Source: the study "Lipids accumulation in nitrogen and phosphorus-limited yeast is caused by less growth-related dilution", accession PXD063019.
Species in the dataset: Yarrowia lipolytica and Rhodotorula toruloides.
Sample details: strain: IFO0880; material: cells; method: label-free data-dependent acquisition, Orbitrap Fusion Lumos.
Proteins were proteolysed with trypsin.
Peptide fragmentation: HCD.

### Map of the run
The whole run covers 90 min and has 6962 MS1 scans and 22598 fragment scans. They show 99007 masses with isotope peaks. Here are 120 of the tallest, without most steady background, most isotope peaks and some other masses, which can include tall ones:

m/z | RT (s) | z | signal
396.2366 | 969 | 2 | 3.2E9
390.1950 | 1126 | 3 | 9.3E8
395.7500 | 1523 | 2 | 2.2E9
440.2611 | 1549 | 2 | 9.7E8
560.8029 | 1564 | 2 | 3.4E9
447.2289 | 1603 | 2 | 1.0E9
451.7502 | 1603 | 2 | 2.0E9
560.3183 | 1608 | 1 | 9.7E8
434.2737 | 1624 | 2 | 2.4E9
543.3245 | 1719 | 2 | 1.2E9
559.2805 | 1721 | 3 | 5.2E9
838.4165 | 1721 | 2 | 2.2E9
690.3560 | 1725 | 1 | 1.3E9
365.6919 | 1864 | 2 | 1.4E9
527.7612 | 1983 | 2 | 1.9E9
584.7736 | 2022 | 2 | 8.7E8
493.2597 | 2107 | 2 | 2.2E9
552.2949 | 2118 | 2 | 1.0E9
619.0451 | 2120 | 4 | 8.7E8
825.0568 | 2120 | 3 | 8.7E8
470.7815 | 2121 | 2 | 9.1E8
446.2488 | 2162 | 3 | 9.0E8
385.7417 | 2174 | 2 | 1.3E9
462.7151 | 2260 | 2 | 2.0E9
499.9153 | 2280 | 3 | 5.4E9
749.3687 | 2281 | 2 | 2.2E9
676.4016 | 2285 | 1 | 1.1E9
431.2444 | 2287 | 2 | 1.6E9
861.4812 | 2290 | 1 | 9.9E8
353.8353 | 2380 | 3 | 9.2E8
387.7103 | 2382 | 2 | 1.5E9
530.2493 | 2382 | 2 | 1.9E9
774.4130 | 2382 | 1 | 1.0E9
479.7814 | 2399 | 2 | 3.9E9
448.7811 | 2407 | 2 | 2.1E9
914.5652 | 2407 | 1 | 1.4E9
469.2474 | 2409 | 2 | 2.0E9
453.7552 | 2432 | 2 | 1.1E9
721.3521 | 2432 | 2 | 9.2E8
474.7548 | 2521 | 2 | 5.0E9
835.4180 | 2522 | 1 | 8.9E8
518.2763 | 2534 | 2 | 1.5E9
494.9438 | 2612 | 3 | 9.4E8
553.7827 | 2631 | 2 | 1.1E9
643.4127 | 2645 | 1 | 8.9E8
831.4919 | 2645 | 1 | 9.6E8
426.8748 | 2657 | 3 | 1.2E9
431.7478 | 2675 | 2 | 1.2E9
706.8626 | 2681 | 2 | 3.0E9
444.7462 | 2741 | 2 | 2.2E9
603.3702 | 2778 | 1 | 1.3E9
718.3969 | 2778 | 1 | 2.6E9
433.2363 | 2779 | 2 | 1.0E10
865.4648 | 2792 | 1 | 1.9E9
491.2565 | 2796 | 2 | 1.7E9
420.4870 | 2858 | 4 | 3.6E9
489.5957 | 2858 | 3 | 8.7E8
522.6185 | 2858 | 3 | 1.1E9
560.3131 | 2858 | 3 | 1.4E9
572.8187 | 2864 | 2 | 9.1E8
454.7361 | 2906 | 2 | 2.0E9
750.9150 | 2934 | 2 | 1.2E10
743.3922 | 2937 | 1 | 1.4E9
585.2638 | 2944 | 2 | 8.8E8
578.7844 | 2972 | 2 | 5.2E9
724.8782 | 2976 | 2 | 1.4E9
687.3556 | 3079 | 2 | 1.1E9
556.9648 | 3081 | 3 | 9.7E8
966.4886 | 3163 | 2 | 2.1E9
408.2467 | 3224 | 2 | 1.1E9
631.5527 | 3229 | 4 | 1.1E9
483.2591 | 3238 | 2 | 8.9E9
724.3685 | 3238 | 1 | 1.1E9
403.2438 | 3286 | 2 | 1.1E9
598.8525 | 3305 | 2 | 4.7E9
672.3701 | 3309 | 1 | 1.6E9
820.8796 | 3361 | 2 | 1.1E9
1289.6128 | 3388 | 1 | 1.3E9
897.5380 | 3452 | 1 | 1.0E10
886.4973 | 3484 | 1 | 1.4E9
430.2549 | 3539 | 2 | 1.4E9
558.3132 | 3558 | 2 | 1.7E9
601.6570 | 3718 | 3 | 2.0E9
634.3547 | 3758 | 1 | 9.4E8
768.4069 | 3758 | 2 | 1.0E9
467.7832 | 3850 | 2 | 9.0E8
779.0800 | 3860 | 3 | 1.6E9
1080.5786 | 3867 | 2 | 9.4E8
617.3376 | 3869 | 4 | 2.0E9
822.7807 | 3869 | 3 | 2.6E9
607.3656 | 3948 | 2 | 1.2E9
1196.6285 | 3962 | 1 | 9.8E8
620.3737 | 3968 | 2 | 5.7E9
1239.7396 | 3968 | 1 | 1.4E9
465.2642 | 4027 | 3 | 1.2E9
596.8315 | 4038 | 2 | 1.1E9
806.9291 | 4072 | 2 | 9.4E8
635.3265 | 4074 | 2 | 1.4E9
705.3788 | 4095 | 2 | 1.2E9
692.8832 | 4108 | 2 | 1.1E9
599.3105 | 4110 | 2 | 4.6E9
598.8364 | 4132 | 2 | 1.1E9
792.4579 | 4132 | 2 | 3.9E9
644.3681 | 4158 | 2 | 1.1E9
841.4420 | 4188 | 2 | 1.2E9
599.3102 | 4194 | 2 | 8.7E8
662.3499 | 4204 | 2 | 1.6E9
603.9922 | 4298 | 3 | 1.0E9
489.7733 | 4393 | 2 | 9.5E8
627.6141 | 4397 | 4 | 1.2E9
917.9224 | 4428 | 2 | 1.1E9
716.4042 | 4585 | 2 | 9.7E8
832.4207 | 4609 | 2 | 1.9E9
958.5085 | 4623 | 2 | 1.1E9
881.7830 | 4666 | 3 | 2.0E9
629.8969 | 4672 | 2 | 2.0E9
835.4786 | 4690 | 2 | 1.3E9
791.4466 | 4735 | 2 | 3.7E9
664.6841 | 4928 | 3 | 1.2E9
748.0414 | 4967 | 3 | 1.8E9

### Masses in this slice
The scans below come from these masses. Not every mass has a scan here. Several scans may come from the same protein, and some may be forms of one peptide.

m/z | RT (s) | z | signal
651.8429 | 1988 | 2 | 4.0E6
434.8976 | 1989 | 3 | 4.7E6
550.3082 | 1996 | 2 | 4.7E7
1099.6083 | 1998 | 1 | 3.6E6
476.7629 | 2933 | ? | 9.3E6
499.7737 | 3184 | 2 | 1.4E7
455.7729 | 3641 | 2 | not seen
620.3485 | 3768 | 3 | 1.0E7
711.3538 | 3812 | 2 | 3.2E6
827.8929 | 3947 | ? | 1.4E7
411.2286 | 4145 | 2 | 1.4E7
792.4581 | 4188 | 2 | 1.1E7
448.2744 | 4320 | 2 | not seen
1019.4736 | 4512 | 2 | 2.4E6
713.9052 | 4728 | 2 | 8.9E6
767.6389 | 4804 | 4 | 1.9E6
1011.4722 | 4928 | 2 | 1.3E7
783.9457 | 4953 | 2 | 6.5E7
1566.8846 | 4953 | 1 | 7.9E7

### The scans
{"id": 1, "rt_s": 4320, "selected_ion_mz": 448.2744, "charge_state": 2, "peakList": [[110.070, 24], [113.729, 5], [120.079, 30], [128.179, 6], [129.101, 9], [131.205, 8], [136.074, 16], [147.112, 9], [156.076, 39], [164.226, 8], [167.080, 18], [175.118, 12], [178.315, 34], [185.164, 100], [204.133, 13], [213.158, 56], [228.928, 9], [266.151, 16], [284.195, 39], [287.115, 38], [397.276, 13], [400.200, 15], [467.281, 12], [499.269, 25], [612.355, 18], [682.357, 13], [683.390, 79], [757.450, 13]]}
Best match: VLAIVLMH
Confidence: near certain
Alternative assignments: n/a
Ion assignments: 156.076 [y1], 287.115 [y2], 400.200 [y3], 499.269 [y4], 612.355 [y5], 683.390 [y6], 213.158 [b2], 284.195 [b3], 397.276 [b4], 185.164 [a2], 110.070 [immonium H]

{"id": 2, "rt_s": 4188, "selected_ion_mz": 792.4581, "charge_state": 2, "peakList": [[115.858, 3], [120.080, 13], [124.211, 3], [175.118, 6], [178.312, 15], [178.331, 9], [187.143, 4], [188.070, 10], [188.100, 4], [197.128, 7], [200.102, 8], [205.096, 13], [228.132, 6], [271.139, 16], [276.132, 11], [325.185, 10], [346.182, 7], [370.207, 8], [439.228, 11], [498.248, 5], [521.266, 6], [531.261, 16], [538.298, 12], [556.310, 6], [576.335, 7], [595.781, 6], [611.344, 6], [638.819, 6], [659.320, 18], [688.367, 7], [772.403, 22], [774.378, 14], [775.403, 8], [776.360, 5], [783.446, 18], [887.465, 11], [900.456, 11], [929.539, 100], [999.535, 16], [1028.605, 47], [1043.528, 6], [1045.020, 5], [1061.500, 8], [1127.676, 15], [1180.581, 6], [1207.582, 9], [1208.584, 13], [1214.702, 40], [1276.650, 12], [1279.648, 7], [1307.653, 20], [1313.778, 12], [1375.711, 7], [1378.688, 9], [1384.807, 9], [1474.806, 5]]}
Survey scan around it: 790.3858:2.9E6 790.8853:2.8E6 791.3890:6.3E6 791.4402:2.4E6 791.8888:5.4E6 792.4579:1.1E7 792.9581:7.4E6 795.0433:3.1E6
Best match: QAAVSVVPSASSLVIR
Confidence: very likely
Alternative assignments: n/a
Ion assignments: 175.118 [y1], 929.539 [y9], 1028.605 [y10], 1127.676 [y11], 1214.702 [y12], 1313.778 [y13], 1384.807 [y14], 200.102 [b2], 271.139 [b3], 370.207 [b4], 556.310 [b6], 439.228 [b5-18], 538.298 [b6-18], 783.446 [precursor-18^2], 197.128 [int(VP)]

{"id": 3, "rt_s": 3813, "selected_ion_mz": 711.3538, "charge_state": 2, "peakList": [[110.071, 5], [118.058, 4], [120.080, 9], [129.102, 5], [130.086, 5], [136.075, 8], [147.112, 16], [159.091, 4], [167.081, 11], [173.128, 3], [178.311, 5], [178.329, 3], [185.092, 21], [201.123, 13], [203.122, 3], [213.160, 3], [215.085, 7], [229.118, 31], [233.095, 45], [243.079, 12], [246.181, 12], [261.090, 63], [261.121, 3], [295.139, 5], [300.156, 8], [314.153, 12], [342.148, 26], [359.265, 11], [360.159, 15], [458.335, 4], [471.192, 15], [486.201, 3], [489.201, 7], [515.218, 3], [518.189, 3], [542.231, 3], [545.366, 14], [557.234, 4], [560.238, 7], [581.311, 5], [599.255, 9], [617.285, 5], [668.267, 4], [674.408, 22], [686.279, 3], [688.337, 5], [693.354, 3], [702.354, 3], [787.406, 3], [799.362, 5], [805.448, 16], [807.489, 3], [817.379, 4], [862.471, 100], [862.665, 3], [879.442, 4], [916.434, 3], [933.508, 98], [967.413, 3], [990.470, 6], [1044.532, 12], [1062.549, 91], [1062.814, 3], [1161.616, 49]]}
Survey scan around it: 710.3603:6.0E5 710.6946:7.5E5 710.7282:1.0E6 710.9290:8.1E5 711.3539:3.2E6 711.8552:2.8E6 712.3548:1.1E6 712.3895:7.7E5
Best match: EMVEAGMESVLVK
Confidence: near certain
Alternative assignments: n/a
Ion assignments: 147.112 [y1], 246.181 [y2], 359.265 [y3], 458.335 [y4], 545.366 [y5], 674.408 [y6], 805.448 [y7], 862.471 [y8], 933.508 [y9], 1062.549 [y10], 1161.616 [y11], 581.311 [y11^2], 261.090 [b2], 360.159 [b3], 489.201 [b4], 560.238 [b5], 129.102 [y1-18], 130.086 [y1-17], 1044.532 [y10-18], 243.079 [b2-18], 342.148 [b3-18], 471.192 [b4-18], 542.231 [b5-18], 233.095 [a2], 702.354 [precursor-18^2], 201.123 [int(VE-28)], 213.160 [int(VL)], 229.118 [int(VE)], 300.156 [int(VEA)]

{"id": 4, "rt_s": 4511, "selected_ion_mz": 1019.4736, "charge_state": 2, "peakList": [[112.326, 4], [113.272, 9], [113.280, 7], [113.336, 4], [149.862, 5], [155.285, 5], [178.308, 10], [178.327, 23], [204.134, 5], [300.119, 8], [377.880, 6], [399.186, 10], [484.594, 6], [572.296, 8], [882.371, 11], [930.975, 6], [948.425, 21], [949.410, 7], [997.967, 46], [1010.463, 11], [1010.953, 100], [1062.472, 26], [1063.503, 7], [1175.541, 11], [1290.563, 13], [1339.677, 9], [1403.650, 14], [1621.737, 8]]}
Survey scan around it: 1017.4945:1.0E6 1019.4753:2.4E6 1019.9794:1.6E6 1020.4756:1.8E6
Best match: ETSVSMLDINPEM[Oxidation]LEEGK
Confidence: very likely
Alternative assignments: n/a
Ion assignments: 204.134 [y2], 948.425 [y8], 1062.472 [y9], 1175.541 [y10], 1290.563 [y11], 1403.650 [y12], 1621.737 [y14], 300.119 [b3-18], 399.186 [b4-18], 1010.463 [precursor-18^2], 1010.953 [precursor-17^2]

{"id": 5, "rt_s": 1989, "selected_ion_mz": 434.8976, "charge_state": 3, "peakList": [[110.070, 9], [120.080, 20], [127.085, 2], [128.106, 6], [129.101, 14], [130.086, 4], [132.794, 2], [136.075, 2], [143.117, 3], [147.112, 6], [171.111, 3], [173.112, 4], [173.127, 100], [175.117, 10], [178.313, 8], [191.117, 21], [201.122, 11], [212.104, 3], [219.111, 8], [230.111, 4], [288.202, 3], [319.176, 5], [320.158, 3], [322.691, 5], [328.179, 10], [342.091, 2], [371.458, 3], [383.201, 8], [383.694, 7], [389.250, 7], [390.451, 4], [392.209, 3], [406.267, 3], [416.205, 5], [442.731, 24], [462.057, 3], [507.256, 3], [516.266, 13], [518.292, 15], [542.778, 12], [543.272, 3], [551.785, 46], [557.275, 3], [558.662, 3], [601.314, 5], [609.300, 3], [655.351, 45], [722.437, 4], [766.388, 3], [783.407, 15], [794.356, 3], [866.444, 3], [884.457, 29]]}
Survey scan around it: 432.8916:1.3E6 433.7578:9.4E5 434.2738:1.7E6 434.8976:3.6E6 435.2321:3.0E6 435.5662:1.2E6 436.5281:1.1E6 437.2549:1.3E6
Best match: TVAFTQHETIR
Confidence: near certain
Alternative assignments: n/a
Ion assignments: 175.117 [y1], 288.202 [y2], 389.250 [y3], 518.292 [y4], 655.351 [y5], 328.179 [y5^2], 783.407 [y6], 392.209 [y6^2], 884.457 [y7], 442.731 [y7^2], 516.266 [y8^2], 551.785 [y9^2], 601.314 [y10^2], 201.122 [b2], 319.176 [y5-18^2], 766.388 [y6-17], 383.201 [y6-18^2], 383.694 [y6-17^2], 866.444 [y7-18], 507.256 [y8-18^2], 542.778 [y9-18^2], 543.272 [y9-17^2], 173.127 [a2], 143.117 [int(VA-28)], 171.111 [int(VA)], 191.117 [int(AF-28)], 212.104 [int(TQ-18)], 219.111 [int(AF)], 230.111 [int(TQ)], 320.158 [int(AFT)], 110.070 [immonium H], 120.080 [immonium F]

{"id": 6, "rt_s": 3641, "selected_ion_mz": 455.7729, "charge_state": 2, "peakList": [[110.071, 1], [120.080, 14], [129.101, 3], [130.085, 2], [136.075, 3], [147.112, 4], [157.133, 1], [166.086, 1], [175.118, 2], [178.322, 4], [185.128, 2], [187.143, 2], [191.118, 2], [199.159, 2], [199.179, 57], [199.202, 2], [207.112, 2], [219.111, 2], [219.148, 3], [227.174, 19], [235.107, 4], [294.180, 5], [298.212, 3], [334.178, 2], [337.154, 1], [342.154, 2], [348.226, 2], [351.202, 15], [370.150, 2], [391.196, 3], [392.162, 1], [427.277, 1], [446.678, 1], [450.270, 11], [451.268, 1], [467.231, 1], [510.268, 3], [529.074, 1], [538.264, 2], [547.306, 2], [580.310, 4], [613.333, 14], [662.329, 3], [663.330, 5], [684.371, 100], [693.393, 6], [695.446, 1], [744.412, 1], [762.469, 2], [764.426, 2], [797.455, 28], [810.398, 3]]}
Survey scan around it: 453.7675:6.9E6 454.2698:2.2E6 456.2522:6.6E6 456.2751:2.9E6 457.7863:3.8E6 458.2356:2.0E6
Best match: LLAYVGFK
Confidence: near certain
Alternative assignments: n/a
Ion assignments: 147.112 [y1], 294.180 [y2], 351.202 [y3], 450.270 [y4], 613.333 [y5], 684.371 [y6], 797.455 [y7], 227.174 [b2], 298.212 [b3], 764.426 [b7], 129.101 [y1-18], 130.085 [y1-17], 334.178 [y3-17], 199.179 [a2], 157.133 [int(LA-28)], 185.128 [int(LA)], 207.112 [int(AY-28)], 235.107 [int(AY)], 391.196 [int(AYVG)], 467.231 [int(YVGF)], 120.080 [immonium F], 136.075 [immonium Y]

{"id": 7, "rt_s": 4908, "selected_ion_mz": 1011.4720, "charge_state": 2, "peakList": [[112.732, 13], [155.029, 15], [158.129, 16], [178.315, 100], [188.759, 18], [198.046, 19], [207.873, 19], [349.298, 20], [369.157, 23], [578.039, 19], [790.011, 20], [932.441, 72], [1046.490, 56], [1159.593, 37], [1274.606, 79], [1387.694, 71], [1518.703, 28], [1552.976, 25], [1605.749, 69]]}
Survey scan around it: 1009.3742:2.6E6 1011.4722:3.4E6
Against scan 4, the neutral mass is about 16.00 Da lighter. Shifted by that mass: scan 4's y8 to 932.441, y9 to 1046.490, y14 to 1605.749.
Best match: ETSVSMLDINPEMLEEGK
Confidence: very likely
Alternative assignments: n/a
Ion assignments: 932.441 [y8], 1046.490 [y9], 1274.606 [y11], 1387.694 [y12], 1518.703 [y13], 1605.749 [y14]

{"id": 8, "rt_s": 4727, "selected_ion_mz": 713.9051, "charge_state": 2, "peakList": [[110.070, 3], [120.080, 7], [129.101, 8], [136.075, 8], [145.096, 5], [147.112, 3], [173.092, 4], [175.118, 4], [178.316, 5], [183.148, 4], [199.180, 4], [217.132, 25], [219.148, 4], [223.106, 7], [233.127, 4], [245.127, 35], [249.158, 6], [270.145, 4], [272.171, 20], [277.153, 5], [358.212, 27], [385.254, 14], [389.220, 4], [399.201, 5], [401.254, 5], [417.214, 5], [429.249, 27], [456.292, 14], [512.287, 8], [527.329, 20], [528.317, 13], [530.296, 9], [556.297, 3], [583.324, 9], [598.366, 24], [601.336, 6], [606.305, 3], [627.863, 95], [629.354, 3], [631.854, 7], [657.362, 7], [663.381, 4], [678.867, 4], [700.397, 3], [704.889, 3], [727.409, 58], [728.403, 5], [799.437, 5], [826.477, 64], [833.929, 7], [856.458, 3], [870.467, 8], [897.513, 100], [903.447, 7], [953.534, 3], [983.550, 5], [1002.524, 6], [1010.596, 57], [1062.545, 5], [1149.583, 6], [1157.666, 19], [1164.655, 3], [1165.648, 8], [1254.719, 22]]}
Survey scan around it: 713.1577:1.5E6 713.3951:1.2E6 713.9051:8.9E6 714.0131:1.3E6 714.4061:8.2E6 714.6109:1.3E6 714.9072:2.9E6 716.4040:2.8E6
Best match: TAPFLAVEAAALPR
Confidence: near certain
Alternative assignments: n/a
Ion assignments: 175.118 [y1], 272.171 [y2], 385.254 [y3], 456.292 [y4], 527.329 [y5], 598.366 [y6], 727.409 [y7], 826.477 [y8], 897.513 [y9], 1010.596 [y10], 1157.666 [y11], 1254.719 [y12], 627.863 [y12^2], 663.381 [y13^2], 173.092 [b2], 270.145 [b3], 417.214 [b4], 530.296 [b5], 601.336 [b6], 700.397 [b7], 399.201 [b4-18], 512.287 [b5-18], 583.324 [b6-18], 145.096 [a2], 389.220 [a4], 217.132 [int(PF-28)], 245.127 [int(PF)], 358.212 [int(PFL)], 429.249 [int(APFL)], 528.317 [int(PFLAV)], 657.362 [int(PFLAVE)], 120.080 [immonium F]

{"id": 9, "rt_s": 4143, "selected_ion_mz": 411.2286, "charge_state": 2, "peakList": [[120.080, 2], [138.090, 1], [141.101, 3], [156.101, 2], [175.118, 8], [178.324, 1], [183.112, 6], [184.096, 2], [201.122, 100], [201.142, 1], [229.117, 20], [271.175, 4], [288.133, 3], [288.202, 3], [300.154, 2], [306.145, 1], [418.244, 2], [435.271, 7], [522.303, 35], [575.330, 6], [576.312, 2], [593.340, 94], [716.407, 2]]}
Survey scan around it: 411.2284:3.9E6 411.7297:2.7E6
Best match: DLASFLR
Confidence: toss-up
Alternative assignments: DLASFIR (toss-up)
The I/L forms fit the peaks equally well.
Ion assignments, taking the likeliest candidate: 175.118 [y1], 288.202 [y2], 435.271 [y3], 522.303 [y4], 593.340 [y5], 229.117 [b2], 300.154 [b3], 271.175 [y2-17], 418.244 [y3-17], 575.330 [y5-18], 576.312 [y5-17], 201.122 [a2], 288.133 [int(ASF-18)], 306.145 [int(ASF)], 120.080 [immonium F]

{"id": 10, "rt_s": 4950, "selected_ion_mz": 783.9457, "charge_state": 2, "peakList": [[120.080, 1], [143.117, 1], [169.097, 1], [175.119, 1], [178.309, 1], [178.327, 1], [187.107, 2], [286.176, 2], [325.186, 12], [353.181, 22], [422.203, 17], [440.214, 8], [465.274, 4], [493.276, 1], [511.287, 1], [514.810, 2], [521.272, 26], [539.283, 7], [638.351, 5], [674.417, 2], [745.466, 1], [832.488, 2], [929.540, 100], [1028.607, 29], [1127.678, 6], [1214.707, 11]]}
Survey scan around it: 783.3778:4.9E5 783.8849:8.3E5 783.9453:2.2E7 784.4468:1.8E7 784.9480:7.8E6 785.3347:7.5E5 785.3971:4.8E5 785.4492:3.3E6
Compared with scan 2, this peptide measures about 17.02 Da lighter. Recurring here: that scan's y1, y9, y10, y11 and y12. Moved by the same mass: that scan's b4 to 353.181, b6 to 539.283.
Best match: [Gln->pyro-Glu]-QAAVSVVPSASSLVIR
Confidence: near certain
Alternative assignments: n/a
Ion assignments: 175.119 [y1], 674.417 [y6], 832.488 [y8], 929.540 [y9], 465.274 [y9^2], 1028.607 [y10], 514.810 [y10^2], 1127.678 [y11], 1214.707 [y12], 353.181 [b4], 440.214 [b5], 539.283 [b6], 638.351 [b7], 422.203 [b5-18], 521.272 [b6-18], 325.186 [a4], 511.287 [a6], 169.097 [int(VS-18)], 187.107 [int(VS)], 286.176 [int(VSV)]

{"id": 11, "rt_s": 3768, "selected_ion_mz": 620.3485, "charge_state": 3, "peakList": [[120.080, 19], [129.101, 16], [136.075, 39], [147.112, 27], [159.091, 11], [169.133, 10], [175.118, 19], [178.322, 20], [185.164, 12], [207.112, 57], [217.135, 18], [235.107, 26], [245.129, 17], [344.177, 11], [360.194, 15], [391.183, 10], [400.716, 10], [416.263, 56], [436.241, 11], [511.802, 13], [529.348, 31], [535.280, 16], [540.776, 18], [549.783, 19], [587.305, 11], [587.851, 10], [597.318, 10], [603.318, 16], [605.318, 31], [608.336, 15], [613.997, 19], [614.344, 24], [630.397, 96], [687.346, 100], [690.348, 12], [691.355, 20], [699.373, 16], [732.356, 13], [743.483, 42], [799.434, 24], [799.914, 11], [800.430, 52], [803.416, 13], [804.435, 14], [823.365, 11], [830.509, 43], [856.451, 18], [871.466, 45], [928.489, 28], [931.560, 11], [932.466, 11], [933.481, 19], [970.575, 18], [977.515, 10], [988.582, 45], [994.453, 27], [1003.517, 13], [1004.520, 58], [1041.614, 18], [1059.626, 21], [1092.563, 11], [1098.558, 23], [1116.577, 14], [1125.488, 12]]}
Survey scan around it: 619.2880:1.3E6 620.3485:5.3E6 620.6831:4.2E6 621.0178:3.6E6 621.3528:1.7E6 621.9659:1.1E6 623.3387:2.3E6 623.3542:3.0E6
Best match: RLTSNDLAGTSITLGAIR
Confidence: near certain
Alternative assignments: n/a
Ion assignments: 175.118 [y1], 416.263 [y4], 529.348 [y5], 630.397 [y6], 743.483 [y7], 830.509 [y8], 931.560 [y9], 988.582 [y10], 1059.626 [y11], 687.346 [b6], 344.177 [b6^2], 800.430 [b7], 400.716 [b7^2], 871.466 [b8], 436.241 [b8^2], 928.489 [b9], 1116.577 [b11], 970.575 [y10-18], 1041.614 [y11-18], 1098.558 [b11-18], 549.783 [b11-18^2], 614.344 [precursor-18^3]

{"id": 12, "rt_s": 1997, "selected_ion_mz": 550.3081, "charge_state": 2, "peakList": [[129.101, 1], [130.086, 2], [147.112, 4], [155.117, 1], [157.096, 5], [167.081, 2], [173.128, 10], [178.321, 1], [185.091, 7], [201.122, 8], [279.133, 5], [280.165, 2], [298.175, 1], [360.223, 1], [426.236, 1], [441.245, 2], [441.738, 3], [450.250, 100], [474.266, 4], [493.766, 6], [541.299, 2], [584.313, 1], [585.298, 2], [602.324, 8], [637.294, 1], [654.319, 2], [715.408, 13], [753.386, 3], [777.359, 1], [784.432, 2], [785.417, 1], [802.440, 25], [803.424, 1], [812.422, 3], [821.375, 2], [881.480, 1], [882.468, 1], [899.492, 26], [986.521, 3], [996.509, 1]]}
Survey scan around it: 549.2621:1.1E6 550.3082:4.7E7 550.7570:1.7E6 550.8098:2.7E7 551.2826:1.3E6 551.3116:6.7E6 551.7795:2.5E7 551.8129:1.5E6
Best match: LSPSLQNNVK
Confidence: near certain
Alternative assignments: n/a
Ion assignments: 147.112 [y1], 360.223 [y3], 474.266 [y4], 602.324 [y5], 715.408 [y6], 802.440 [y7], 899.492 [y8], 450.250 [y8^2], 986.521 [y9], 493.766 [y9^2], 201.122 [b2], 298.175 [b3], 129.101 [y1-18], 130.086 [y1-17], 585.298 [y5-17], 784.432 [y7-18], 785.417 [y7-17], 881.480 [y8-18], 882.468 [y8-17], 441.245 [y8-18^2], 441.738 [y8-17^2], 280.165 [b3-18], 173.128 [a2], 541.299 [precursor-18^2], 157.096 [int(SP-28)], 167.081 [int(SP-18)], 185.091 [int(SP)], 426.236 [int(PSLQ)], 654.319 [int(PSLQNN)]

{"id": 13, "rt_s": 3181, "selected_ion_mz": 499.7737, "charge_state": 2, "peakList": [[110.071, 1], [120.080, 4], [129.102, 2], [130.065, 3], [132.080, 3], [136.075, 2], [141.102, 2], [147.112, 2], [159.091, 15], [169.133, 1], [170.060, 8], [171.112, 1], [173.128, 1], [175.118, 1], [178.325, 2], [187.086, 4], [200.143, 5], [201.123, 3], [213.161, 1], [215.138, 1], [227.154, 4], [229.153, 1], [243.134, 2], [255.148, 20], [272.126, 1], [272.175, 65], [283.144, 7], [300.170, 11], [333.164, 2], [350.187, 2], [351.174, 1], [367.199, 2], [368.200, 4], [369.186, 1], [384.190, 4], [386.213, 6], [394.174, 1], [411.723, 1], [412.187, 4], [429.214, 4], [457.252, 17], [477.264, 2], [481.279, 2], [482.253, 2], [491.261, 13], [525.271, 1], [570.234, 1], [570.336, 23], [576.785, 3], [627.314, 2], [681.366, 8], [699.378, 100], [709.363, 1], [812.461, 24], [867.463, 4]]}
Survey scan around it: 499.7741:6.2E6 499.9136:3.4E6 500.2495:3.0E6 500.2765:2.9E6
Best match: WIELANPR
Confidence: near certain
Alternative assignments: n/a
Ion assignments: 175.118 [y1], 272.175 [y2], 386.213 [y3], 457.252 [y4], 570.336 [y5], 699.378 [y6], 350.187 [y6^2], 812.461 [y7], 300.170 [b2], 429.214 [b3], 255.148 [y2-17], 369.186 [y3-17], 681.366 [y6-18], 709.363 [b6-18], 491.261 [precursor-17^2], 215.138 [int(IE-28)], 243.134 [int(IE)], 159.091 [immonium W]

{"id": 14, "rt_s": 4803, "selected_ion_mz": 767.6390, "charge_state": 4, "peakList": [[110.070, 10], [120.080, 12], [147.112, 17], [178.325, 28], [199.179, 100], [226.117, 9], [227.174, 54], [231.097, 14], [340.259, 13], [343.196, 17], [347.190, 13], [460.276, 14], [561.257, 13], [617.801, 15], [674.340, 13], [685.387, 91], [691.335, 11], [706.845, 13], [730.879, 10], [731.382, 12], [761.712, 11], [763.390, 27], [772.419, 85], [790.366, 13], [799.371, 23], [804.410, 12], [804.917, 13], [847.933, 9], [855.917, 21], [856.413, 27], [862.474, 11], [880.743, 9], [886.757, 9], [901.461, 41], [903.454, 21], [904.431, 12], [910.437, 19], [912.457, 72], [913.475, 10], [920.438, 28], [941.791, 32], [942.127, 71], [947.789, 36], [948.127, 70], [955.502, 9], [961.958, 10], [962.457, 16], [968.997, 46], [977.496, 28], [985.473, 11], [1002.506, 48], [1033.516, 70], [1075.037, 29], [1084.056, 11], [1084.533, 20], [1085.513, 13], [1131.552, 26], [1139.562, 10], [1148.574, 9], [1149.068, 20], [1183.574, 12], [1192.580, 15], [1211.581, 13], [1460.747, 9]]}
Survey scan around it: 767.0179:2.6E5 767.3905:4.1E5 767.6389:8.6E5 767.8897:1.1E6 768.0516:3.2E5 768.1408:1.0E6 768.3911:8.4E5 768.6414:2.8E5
Best match: LILAGAAHDGGYAHLFSELETESPQLAEK
Confidence: near certain
Alternative assignments: n/a
Ion assignments: 147.112 [y1], 347.190 [y3], 460.276 [y4], 685.387 [y6], 343.196 [y6^2], 772.419 [y7], 901.461 [y8], 1002.506 [y9], 1131.552 [y10], 1075.037 [y19^2], 947.789 [y27^3], 985.473 [y28^3], 227.174 [b2], 340.259 [b3], 862.474 [b9], 1139.562 [b12], 674.340 [b14^2], 1460.747 [b15], 730.879 [b15^2], 804.410 [b16^2], 847.933 [b17^2], 912.457 [b18^2], 968.997 [b19^2], 1033.516 [b20^2], 1084.056 [b21^2], 1148.574 [b22^2], 903.454 [b18-18^2], 199.179 [a2], 763.390 [precursor-17^4], 226.117 [int(PQ)], 231.097 [int(ET)], 110.070 [immonium H], 120.080 [immonium F], 731.382 [b15^2 iso1], 804.917 [b16^2 iso1], 948.127 [y27^3 iso1], 1149.068 [b22^2 iso1]

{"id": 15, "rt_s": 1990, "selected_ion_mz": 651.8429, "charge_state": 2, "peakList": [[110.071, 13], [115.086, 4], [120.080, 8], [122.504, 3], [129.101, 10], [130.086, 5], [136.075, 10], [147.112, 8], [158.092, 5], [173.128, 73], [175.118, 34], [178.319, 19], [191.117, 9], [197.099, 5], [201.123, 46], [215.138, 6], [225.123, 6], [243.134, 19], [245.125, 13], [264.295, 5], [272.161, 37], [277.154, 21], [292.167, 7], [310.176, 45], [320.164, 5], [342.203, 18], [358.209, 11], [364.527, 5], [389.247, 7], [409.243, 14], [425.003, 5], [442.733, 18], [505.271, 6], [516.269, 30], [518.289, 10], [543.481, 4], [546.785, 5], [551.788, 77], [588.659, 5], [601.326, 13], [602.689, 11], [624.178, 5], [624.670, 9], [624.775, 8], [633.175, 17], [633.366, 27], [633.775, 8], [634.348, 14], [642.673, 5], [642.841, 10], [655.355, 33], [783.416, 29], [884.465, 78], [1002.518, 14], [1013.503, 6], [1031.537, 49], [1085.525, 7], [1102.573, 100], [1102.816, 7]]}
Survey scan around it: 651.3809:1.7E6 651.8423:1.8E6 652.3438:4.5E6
The same neutral mass as scan 5, at another charge and at about the same time. The peaks in common include scan 5's y4, y5, y6, y7, y7^2, y8^2, y9^2 and y10^2.
Best match: TVAFTQHETIR
Confidence: near certain
Alternative assignments: n/a
Ion assignments: 175.118 [y1], 389.247 [y3], 518.289 [y4], 655.355 [y5], 783.416 [y6], 884.465 [y7], 442.733 [y7^2], 1031.537 [y8], 516.269 [y8^2], 1102.573 [y9], 551.788 [y9^2], 601.326 [y10^2], 201.123 [b2], 272.161 [b3], 158.092 [y1-17], 1013.503 [y8-18], 1085.525 [y9-17], 173.128 [a2], 642.841 [precursor-18^2], 215.138 [int(TI)], 320.164 [int(AFT)], 110.071 [immonium H], 120.080 [immonium F]

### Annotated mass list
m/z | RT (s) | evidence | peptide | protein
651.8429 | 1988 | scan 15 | TVAFTQHETIR | Anaphase-promoting complex subunit 10 (A0A0K3CEM0)
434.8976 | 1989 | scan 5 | TVAFTQHETIR | Anaphase-promoting complex subunit 10 (A0A0K3CEM0)
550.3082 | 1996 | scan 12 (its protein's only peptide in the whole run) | LSPSLQNNVK | Nucleolar protein 14 (A0A2T0AA50) (rests on one peptide)
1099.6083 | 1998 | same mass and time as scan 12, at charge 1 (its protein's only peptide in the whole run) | LSPSLQNNVK | Nucleolar protein 14 (A0A2T0AA50) (rests on one peptide)
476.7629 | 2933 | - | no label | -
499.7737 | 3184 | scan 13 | WIELANPR | Anaphase-promoting complex subunit 10 (A0A0K3CEM0)
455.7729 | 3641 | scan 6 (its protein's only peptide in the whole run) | LLAYVGFK | BY PROTMAP: gi|472588549|gb|EMS26021.1| DUF726 domain protein [Rhodosporidium toruloides NP11] gi|647396338|emb|CDR38427.1| RHTO0S03e09406g1_1 [Rhodosporidium toruloides] (A0A0K3C703) (rests on one peptide)
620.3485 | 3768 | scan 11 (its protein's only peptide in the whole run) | RLTSNDLAGTSITLGAIR | BY PROTMAP: gi|472582587|gb|EMS20265.1| WD repeat protein [Rhodosporidium toruloides NP11] gi|647399093|emb|CDR43533.1| RHTO0S08e02740g1_1 [Rhodosporidium toruloides] (A0A0K3CIB8) (rests on one peptide)
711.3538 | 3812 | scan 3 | EMVEAGMESVLVK | Diphthine--ammonia ligase (A0A0K3CPB8)
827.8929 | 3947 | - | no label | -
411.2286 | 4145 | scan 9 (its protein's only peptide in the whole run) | DLASFLR (I or L uncertain) | BY PROTMAP: gi|472582498|gb|EMS20184.1| B-block binding subunit of TFIIIC family protein [Rhodosporidium toruloides NP11] gi|647402374|emb|CDR48628.1| RHTO0S19e01068g1_1 [Rhodosporidium toruloides] (A0A0K3CPW1) (rests on one peptide)
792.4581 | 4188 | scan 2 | QAAVSVVPSASSLVIR | FGENESH: predicted gene_11.196 protein (A0A0K3CJJ3)
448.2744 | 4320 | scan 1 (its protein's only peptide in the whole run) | VLAIVLMH | 5-oxoprolinase (A0A0K3CGA1) (rests on one peptide)
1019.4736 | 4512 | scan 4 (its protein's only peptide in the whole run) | ETSVSMLDINPEM[Oxidation]LEEGK | 2-methoxy-6-polyprenyl-1,4-benzoquinol methylase, mitochondrial (A0A0K3CNQ2) (rests on one peptide)
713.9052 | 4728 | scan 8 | TAPFLAVEAAALPR | Diphthine--ammonia ligase (A0A0K3CPB8)
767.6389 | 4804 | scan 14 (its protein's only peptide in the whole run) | LILAGAAHDGGYAHLFSELETESPQLAEK | BY PROTMAP: gi|472582361|gb|EMS20053.1| CCCH zinc finger DNA binding protein [Rhodosporidium toruloides NP11] gi|647400265|emb|CDR45576.1| RHTO0S11e02146g1_1 [Rhodosporidium toruloides] (A0A0K3CB51) (rests on one peptide)
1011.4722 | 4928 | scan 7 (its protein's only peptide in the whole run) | ETSVSMLDINPEMLEEGK | 2-methoxy-6-polyprenyl-1,4-benzoquinol methylase, mitochondrial (A0A0K3CNQ2) (rests on one peptide)
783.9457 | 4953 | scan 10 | [Gln->pyro-Glu]-QAAVSVVPSASSLVIR | FGENESH: predicted gene_11.196 protein (A0A0K3CJJ3)
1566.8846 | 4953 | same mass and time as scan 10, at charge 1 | [Gln->pyro-Glu]-QAAVSVVPSASSLVIR | FGENESH: predicted gene_11.196 protein (A0A0K3CJJ3)

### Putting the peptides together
- Scans 3 and 8: 2 peptides of Diphthine--ammonia ligase (FGENESH: predicted gene_13.238, A0A0K3CPB8). These scans cover residues 204-216 and 586-599 of its 757 residues.
- Scans 5, 13 and 15: 2 peptides of Anaphase-promoting complex subunit 10 (FGENESH: predicted gene_5.418, A0A0K3CEM0). These scans cover residues 97-104 and 172-182 of its 182 residues.